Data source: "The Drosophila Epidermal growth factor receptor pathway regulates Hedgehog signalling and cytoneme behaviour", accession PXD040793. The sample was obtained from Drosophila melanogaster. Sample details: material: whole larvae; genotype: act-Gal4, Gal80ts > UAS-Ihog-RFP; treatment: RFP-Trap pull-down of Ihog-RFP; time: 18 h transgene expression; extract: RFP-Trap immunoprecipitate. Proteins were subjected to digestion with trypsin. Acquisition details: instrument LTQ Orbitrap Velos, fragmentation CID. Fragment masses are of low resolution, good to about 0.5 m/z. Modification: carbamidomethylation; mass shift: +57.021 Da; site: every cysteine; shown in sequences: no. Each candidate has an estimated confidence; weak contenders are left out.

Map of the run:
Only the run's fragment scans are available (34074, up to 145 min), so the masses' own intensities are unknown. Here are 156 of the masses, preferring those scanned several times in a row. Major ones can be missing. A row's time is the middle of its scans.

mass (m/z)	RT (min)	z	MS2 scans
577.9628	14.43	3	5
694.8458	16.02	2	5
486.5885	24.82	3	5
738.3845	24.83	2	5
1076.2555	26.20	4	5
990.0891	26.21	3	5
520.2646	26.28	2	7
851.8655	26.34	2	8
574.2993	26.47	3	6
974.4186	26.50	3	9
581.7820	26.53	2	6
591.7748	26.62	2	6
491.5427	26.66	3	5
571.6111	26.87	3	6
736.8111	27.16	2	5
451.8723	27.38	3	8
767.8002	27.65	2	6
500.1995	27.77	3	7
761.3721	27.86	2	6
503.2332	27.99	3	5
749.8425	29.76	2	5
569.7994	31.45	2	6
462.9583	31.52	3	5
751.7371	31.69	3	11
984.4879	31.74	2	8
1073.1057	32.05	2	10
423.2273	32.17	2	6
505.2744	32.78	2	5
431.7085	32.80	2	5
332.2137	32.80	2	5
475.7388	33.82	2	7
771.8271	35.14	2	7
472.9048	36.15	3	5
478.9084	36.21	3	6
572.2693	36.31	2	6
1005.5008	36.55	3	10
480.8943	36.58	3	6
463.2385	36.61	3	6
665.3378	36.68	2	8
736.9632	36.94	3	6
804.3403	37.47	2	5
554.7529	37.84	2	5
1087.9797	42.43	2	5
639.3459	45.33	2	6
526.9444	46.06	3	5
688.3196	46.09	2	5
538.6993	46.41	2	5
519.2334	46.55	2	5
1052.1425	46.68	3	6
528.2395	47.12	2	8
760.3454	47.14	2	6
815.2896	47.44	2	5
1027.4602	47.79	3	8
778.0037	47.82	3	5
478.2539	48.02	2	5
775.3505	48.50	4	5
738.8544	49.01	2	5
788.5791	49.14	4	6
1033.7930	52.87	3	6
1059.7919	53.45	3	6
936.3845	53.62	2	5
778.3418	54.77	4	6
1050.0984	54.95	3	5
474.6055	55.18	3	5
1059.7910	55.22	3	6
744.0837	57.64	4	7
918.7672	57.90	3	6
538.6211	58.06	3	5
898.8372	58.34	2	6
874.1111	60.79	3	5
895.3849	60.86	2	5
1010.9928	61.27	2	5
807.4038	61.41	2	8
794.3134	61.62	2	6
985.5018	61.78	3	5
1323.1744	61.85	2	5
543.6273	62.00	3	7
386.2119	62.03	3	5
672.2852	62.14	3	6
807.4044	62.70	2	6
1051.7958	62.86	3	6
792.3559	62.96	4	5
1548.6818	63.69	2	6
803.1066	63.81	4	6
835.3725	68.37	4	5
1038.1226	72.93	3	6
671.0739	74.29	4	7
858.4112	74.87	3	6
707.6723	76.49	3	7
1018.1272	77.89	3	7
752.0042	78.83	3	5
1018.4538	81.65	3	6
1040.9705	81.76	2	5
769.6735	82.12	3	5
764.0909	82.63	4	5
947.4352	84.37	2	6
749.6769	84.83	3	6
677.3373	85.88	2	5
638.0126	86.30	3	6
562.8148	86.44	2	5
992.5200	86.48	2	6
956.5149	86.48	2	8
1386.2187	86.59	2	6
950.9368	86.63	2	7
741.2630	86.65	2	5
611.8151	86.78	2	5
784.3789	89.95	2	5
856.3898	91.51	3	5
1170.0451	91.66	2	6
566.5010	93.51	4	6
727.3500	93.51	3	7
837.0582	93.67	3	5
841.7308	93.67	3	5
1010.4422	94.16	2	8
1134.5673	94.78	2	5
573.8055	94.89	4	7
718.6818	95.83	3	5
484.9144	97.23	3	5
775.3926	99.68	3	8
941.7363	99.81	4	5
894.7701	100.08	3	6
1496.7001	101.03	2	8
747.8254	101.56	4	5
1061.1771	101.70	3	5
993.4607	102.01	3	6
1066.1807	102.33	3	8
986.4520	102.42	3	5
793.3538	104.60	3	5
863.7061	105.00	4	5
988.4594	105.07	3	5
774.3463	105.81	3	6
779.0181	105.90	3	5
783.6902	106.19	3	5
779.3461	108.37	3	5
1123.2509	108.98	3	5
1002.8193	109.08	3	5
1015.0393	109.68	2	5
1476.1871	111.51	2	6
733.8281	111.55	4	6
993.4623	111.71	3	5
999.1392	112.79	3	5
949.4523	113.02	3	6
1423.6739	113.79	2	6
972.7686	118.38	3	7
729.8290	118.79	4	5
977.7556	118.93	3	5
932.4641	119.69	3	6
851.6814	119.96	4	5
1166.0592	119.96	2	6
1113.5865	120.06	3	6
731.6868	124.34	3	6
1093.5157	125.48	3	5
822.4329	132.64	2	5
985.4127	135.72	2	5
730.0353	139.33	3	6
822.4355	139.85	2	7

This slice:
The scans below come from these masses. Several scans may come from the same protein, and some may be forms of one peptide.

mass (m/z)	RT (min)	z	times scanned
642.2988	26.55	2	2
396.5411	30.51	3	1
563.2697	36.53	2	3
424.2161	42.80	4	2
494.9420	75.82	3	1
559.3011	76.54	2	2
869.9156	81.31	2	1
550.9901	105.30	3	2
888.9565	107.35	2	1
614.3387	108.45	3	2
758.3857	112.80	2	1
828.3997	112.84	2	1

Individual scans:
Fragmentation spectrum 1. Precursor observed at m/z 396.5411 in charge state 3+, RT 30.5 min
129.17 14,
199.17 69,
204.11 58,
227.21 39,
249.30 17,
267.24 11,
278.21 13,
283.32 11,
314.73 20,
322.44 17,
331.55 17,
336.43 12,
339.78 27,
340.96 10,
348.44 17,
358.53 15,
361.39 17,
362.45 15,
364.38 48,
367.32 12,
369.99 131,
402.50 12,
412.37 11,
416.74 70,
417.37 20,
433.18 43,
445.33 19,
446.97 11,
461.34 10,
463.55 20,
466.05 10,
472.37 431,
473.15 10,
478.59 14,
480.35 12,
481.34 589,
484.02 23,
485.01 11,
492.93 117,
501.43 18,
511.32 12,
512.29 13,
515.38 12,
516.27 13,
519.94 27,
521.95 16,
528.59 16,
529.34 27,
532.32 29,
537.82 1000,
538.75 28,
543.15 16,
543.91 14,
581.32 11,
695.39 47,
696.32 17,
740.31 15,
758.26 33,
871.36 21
Peak annotations: 204.11: y2 +GK, 433.18: y4 +ND, 532.32: y5 +V, 695.39: y6 +Y, 416.74: y7^2 +H, 481.34: y8^2 +E, 537.82: y9^2 +L, 227.21: b2 +IL, 492.93: b8^2, 472.37: y8-H2O^2, 369.99: b6-NH3^2, 199.17: a2, 696.32: y6 iso1
Top hit: ILEHYVNDGK
Posterior probability: 0.99
From: D-amino acid oxidase 2, isoform A (Daao2, Q9VM80)

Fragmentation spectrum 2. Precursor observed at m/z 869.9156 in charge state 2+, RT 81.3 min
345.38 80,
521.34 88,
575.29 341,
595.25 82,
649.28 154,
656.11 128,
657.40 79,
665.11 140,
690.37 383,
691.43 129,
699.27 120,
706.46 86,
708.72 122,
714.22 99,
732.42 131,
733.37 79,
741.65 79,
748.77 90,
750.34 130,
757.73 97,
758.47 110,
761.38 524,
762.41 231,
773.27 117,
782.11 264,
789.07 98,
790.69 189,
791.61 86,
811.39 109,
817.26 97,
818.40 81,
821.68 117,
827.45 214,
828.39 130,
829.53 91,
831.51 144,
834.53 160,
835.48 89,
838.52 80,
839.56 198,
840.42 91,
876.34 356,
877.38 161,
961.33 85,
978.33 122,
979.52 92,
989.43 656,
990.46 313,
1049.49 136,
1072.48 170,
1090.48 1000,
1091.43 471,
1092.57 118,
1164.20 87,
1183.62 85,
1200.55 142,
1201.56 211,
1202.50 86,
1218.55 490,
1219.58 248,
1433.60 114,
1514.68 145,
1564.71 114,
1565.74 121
Peak annotations: -
Top hit: no confident match

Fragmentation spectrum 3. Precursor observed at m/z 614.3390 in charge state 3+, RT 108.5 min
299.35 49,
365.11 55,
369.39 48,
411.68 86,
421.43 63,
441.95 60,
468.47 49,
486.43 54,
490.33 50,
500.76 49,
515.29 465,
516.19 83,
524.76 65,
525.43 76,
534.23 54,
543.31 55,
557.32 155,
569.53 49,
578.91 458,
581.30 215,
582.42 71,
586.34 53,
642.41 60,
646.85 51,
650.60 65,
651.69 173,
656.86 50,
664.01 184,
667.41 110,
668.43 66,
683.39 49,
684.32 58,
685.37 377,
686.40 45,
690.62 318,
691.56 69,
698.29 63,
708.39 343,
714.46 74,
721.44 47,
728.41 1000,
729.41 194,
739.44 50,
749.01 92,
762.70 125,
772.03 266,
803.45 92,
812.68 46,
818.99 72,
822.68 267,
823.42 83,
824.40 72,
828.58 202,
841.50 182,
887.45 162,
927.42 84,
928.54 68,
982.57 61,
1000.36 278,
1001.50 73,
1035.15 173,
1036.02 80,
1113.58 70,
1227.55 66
Peak annotations: 515.29: y5, 728.41: y7 +NV, 841.50: y8 +I, 421.43: y8^2, 578.91: y11^2 +SDL, 656.86: y13^2 +GV, 721.44: y14^2 +E, 772.03: y15^2 +T, 828.58: y16^2 +L, 586.34: b6, 685.37: b7 +V, 887.45: b9 +SD, 1000.36: b10 +L, 500.76: b10^2, 1113.58: b11 +I, 557.32: b11^2, 1227.55: b12 +N, 664.01: b13^2 +V, 823.42: y8-H2O, 667.41: b7-H2O, 803.45: b16-H2O^2, 516.19: y5 iso1, 686.40: b7 iso1, 729.41: y7 iso1, 1001.50: b10 iso1
Top hit: GQLTEGVSDLINVPTVAK
Posterior probability: 0.99
From: Ferritin heavy chain (Fer1HCH, Q7KRU8)

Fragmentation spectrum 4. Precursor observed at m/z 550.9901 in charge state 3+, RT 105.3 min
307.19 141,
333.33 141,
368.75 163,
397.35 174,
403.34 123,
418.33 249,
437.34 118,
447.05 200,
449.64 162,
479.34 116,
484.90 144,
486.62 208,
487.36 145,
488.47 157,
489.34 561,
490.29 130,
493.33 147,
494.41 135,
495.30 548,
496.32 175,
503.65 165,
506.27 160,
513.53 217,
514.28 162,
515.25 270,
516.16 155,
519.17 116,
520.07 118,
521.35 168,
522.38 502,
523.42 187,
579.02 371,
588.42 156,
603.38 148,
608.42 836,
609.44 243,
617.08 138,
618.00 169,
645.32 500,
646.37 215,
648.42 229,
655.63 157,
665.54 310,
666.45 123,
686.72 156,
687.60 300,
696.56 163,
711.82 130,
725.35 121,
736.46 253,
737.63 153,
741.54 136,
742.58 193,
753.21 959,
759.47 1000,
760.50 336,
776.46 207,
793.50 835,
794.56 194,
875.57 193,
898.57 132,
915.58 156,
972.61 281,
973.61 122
Peak annotations: 418.33: y4, 489.34: y5 +A, 588.42: y6 +V, 645.32: y7 +G, 759.47: y8 +N, 915.58: y10 +GV, 522.38: y12^2 +GA, 579.02: y13^2 +I, 495.30: b5, 608.42: b6 +I, 665.54: b7 +G, 736.46: b8 +A, 793.50: b9 +G, 397.35: b9^2, 447.05: b10^2 +V, 696.56: b16^2, 753.21: b17^2 +I, 307.19: b3-H2O, 648.42: b7-NH3, 687.60: b16-H2O^2, 490.29: y5 iso1, 496.32: b5 iso1, 609.44: b6 iso1, 646.37: y7 iso1, 666.45: b7 iso1, 737.63: b8 iso1, 760.50: y8 iso1, 794.56: b9 iso1
Top hit: PNIAVIGAGVNGVASAIK
Posterior probability: 0.99
From: D-amino acid oxidase 2, isoform A (Daao2, Q9VM80)

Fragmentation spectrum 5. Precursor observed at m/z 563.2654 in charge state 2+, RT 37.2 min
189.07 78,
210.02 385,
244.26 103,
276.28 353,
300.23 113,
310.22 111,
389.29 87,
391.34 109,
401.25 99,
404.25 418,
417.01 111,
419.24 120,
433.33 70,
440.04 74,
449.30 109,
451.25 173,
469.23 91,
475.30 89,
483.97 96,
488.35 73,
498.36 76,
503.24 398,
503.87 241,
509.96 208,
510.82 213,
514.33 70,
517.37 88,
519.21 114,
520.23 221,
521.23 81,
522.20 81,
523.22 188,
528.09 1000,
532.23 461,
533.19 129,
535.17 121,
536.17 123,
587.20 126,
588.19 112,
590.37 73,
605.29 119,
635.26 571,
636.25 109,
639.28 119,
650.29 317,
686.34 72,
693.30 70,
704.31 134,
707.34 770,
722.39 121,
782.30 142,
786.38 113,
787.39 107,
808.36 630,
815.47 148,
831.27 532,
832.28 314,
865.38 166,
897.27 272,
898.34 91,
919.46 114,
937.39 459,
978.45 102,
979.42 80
Peak annotations: 244.26: y2 +PK, 404.25: y3 +C, 503.24: y4 +V, 650.29: y5 +F, 707.34: y6 +G, 808.36: y7 +T, 937.39: y8 +E, 469.23: y8^2, 189.07: b2 +TS, 419.24: b4 +ET, 722.39: b7 +GFV, 919.46: y8-H2O, 605.29: b6-H2O, 704.31: b7-H2O
Top hit: TSETGFVCPK
Posterior probability: 0.99
From: LD43683p (obst-A, Q9VR79)

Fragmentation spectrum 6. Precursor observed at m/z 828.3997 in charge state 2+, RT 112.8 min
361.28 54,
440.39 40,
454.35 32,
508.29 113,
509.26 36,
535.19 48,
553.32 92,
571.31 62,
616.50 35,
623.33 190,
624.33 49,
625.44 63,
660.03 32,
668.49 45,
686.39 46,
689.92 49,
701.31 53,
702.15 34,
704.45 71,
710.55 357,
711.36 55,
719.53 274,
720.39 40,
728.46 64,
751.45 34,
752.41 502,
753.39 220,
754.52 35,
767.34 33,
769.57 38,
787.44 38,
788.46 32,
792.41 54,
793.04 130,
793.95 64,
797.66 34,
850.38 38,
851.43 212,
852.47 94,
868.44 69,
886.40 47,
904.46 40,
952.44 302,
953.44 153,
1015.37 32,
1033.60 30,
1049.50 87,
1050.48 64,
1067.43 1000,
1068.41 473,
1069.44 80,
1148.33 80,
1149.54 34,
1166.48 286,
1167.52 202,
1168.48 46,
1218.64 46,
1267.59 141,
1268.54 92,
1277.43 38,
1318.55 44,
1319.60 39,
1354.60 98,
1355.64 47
Peak annotations: 508.29: y3 +FWR, 623.33: y4 +D, 752.41: y5 +E, 851.43: y6 +V, 952.44: y7 +T, 1067.43: y8 +D, 1166.48: y9 +V, 1267.59: y10 +T, 1354.60: y11 +S, 728.46: y12^2 +T, 704.45: b7, 904.46: b9 +TV, 1033.60: b10 +E, 1049.50: y8-H2O, 719.53: y12-H2O^2, 571.31: b6-H2O, 686.39: b7-H2O, 787.44: b8-H2O, 886.40: b9-H2O, 509.26: y3 iso1, 624.33: y4 iso1, 753.39: y5 iso1, 852.47: y6 iso1, 953.44: y7 iso1, 1068.41: y8 iso1, 1167.52: y9 iso1, 1268.54: y10 iso1, 1355.64: y11 iso1
Top hit: LSTSTVDTVEDFWR
Posterior probability: 0.99
From: D-amino acid oxidase 2, isoform A (Daao2, Q9VM80)

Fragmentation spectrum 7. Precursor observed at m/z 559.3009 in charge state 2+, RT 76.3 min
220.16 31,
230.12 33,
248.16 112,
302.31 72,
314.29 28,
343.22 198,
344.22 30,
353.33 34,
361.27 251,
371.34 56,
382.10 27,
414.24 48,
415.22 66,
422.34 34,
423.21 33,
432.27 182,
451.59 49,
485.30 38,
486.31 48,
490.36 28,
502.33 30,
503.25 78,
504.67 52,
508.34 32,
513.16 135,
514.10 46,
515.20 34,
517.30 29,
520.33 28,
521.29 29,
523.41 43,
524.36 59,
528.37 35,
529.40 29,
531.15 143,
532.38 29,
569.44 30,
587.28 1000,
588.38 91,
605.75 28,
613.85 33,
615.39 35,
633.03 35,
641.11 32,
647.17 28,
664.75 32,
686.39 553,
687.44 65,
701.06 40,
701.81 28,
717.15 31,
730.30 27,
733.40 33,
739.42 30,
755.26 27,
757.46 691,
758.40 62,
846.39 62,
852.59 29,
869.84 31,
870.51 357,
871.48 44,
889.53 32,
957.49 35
Peak annotations: 490.36: y4, 587.28: y5 +P, 686.39: y6 +V, 757.46: y7 +A, 870.51: y8 +L, 957.49: y9 +S, 432.27: b4, 531.15: b5 +V, 569.44: y5-H2O, 414.24: b4-H2O, 513.16: b5-H2O, 220.16: a2, 248.16: y2 or b2, 343.22: b3-H2O or y3-H2O, 361.27: y3 or b3, 514.10: b5-H2O iso1, 588.38: y5 iso1, 687.44: y6 iso1, 758.40: y7 iso1, 871.48: y8 iso1
Top hit: CSLAVPEITK
Posterior probability: 0.99
From: Ferritin heavy chain (Fer1HCH, Q7KRU8)

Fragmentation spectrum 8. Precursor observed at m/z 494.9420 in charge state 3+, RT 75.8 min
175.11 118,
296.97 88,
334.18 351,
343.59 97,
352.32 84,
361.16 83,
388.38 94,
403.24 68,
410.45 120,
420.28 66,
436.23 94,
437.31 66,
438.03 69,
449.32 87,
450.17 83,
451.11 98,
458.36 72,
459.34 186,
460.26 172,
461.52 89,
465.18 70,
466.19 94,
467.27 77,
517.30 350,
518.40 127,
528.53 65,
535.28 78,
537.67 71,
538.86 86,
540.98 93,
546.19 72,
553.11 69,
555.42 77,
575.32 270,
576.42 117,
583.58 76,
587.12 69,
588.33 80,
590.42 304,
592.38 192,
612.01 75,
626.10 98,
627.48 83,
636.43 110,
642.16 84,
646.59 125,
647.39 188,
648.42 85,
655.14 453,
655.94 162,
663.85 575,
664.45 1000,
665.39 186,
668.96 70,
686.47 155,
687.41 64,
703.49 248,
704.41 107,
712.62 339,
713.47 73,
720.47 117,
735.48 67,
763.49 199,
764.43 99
Peak annotations: 175.11: y1 +R, 388.38: y3 +GR, 535.28: y4 +F, 592.38: y5 +G, 720.47: y6 +Q, 410.45: y7^2 +V, 540.98: y9^2 +NF, 590.42: y10^2 +V, 663.85: y11^2 +F, 403.24: b3 +RFV, 517.30: b4 +N, 664.45: b5 +F, 763.49: b6 +V, 655.14: b11^2, 575.32: y5-NH3, 647.39: b5-NH3, 636.43: a5, 361.16: y9^3 or y6^2, 518.40: b4 iso1, 576.42: y5-NH3 iso1, 648.42: b5-NH3 iso1, 665.39: b5 iso1, 764.43: b6 iso1
Top hit: RFVNFVQGFGRR
Posterior probability: 0.99
From: RH08962p (RpS30, Q7JYY0)

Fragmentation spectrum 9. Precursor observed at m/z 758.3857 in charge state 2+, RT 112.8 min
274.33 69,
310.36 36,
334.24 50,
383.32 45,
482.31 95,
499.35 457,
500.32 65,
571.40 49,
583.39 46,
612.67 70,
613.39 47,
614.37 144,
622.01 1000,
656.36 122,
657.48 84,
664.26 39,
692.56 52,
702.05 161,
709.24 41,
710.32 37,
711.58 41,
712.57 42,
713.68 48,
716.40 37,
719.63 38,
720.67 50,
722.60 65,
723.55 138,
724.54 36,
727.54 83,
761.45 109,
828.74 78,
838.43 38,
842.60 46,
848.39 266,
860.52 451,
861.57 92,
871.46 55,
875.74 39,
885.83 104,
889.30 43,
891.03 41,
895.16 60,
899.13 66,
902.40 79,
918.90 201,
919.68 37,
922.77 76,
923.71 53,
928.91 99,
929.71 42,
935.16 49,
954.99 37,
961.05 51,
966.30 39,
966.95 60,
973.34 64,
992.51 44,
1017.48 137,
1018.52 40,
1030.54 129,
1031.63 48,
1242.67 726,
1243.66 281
Peak annotations: 499.35: y4, 614.37: y5 +D, 761.45: y6 +F, 860.52: y7 +V, 1030.54: y9 +GL, 1242.67: y11 +PD, 622.01: y11^2, 702.05: y12^2 +C, 656.36: b6, 902.40: b8 +VF, 1017.48: b9 +D, 482.31: y4-NH3, 500.32: y4 iso1, 861.57: y7 iso1, 1018.52: b9 iso1, 1031.63: y9 iso1, 1243.66: y11 iso1
Top hit: LCPDGLVFDPLNR
Posterior probability: 0.99
From: LD43683p (obst-A, Q9VR79)

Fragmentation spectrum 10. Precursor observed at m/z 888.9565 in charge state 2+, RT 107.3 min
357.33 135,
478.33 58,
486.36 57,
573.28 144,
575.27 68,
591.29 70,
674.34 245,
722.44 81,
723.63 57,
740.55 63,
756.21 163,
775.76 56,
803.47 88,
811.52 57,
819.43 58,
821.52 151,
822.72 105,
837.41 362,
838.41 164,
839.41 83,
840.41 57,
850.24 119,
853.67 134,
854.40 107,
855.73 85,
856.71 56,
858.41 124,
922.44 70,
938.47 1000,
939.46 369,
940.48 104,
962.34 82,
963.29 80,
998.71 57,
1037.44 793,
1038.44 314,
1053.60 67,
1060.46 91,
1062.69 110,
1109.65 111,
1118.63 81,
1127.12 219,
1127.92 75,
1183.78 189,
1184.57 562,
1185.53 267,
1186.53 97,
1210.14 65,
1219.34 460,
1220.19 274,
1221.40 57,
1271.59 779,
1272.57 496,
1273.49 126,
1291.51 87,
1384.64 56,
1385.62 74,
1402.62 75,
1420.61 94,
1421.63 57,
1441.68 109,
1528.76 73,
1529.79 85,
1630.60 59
Peak annotations: 357.33: y3 +PIK, 486.36: y4 +E, 573.28: y5 +S, 674.34: y6 +T, 837.41: y7 +Y, 938.47: y8 +T, 1037.44: y9 +V, 1184.57: y10 +F, 1271.59: y11 +S, 1384.64: y12 +L, 1441.68: y13 +G, 1528.76: y14 +S, 839.41: b8, 940.48: b9 +T, 1291.51: b12 +YTS, 1420.61: b13 +E, 819.43: y7-H2O, 575.27: b6-H2O, 722.44: b7-H2O, 922.44: b9-H2O, 1402.62: b13-H2O, 478.33: a5, 838.41: y7 iso1, 840.41: b8 iso1, 939.46: y8 iso1, 1038.44: y9 iso1, 1185.53: y10 iso1, 1272.57: y11 iso1, 1421.63: b13 iso1, 1529.79: y14 iso1
Top hit: FTSGLSFVTYTSEPIK
Posterior probability: 0.99
From: D-amino acid oxidase 2, isoform A (Daao2, Q9VM80)

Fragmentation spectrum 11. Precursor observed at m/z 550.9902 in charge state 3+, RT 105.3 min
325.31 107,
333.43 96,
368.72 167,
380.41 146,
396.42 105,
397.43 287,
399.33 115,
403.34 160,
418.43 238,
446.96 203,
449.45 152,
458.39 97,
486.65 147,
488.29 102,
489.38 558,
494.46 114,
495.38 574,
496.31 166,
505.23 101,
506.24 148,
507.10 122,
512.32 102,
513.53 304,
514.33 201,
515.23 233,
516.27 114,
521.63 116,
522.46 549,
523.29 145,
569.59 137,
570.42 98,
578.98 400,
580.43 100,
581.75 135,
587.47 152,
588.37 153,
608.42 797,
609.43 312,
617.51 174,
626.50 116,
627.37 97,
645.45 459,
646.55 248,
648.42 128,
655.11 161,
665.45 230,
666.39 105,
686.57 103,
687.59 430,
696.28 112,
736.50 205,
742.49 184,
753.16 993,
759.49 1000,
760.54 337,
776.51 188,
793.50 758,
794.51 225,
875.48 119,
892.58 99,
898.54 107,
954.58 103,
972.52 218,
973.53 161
Same precursor as scan 4 and at about the same time. Shared peaks include scan 4's b17^2, y4, y5, y6, y7, y8, y12^2 and y13^2.
Peak annotations: 418.43: y4, 489.38: y5 +A, 588.37: y6 +V, 645.45: y7 +G, 759.49: y8 +N, 458.39: y10^2 +GV, 522.46: y12^2 +GA, 578.98: y13^2 +I, 325.31: b3 +PNI, 495.38: b5 +AV, 608.42: b6 +I, 665.45: b7 +G, 736.50: b8 +A, 793.50: b9 +G, 397.43: b9^2, 892.58: b10 +V, 446.96: b10^2, 617.51: b14^2, 753.16: b17^2 +SAI, 742.49: y8-NH3, 648.42: b7-NH3, 687.59: b16-H2O^2, 580.43: a6, 496.31: b5 iso1, 609.43: b6 iso1, 646.55: y7 iso1, 666.39: b7 iso1, 760.54: y8 iso1, 794.51: b9 iso1
Top hit: PNIAVIGAGVNGVASAIK
Posterior probability: 0.99
From: D-amino acid oxidase 2, isoform A (Daao2, Q9VM80)

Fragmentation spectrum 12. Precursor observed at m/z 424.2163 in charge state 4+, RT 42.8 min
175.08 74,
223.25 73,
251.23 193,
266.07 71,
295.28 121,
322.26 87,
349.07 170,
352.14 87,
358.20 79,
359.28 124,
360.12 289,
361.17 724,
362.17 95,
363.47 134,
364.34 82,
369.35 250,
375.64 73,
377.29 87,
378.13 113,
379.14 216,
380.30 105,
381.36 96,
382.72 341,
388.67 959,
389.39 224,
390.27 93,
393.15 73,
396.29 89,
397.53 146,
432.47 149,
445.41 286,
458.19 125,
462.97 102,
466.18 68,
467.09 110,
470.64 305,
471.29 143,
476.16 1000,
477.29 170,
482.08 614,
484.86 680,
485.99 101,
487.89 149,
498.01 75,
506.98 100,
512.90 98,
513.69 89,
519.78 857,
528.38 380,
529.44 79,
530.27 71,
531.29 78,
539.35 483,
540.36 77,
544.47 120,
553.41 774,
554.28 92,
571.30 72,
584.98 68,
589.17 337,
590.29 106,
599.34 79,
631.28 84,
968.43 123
Peak annotations: 175.08: y1 +R, 361.17: y3 +GE, 476.16: y4 +D, 589.17: y5 +L, 295.28: y5^2, 487.89: y8^2 +TFH, 396.29: y10^3 +PD, 482.08: y12^3 +TR, 519.78: y13^3 +L, 251.23: b2 +HL, 352.14: b3 +T, 968.43: b8, 484.86: b8^2, 553.41: b9^2 +H, 369.35: b9^3, 445.41: b11^3 +LD, 458.19: y4-H2O, 571.30: y5-H2O, 584.98: y10-H2O^2, 223.25: a2, 362.17: y3 iso1, 477.29: y4 iso1, 590.29: y5 iso1
Top hit: HLTRPDTFHLDGER
Posterior probability: 0.99
From: Serpin 4 (Spn42Da, Q7K8Y5)

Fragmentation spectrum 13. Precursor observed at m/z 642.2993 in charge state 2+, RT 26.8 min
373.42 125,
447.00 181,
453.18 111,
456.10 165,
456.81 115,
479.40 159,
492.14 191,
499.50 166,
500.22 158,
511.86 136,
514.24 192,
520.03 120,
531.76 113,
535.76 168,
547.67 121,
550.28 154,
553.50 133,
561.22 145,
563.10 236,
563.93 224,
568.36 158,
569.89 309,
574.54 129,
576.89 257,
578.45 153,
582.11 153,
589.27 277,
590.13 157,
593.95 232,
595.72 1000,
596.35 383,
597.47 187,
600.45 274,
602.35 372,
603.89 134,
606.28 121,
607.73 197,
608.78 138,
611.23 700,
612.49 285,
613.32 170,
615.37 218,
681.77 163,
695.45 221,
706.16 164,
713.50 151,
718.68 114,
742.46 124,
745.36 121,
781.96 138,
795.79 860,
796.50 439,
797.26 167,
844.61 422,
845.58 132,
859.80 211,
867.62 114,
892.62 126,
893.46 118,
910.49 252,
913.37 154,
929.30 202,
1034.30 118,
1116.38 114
Peak annotations: -
Top hit: unidentified

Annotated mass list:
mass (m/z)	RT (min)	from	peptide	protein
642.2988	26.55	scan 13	unknown	-
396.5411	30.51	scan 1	ILEHYVNDGK	Daao2
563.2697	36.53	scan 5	TSETGFVCPK	obst-A
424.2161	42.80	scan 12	HLTRPDTFHLDGER	Spn42Da
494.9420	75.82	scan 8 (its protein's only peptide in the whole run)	RFVNFVQGFGRR	RpS30 (rests on one peptide)
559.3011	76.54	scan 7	CSLAVPEITK	Fer1HCH
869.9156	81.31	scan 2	unknown	-
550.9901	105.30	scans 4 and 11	PNIAVIGAGVNGVASAIK	Daao2
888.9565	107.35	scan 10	FTSGLSFVTYTSEPIK	Daao2
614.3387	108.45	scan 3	GQLTEGVSDLINVPTVAK	Fer1HCH
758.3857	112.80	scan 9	LCPDGLVFDPLNR	obst-A
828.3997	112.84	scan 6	LSTSTVDTVEDFWR	Daao2

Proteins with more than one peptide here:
- Scans 1, 4, 6, 10 and 11: 4 peptides of D-amino acid oxidase 2, isoform A (Daao2, Q9VM80). These scans cover residues 2-29, 100-113 and 138-153 of its 341 residues.
- Scans 3 and 7: 2 peptides of Ferritin heavy chain (Fer1HCH, Q7KRU8). These scans cover residues 23-32 and 102-119 of its 205 residues.
- Scans 5 and 9: 2 peptides of LD43683p (obst-A, Q9VR79). These scans cover residues 53-65 and 154-163 of its 237 residues.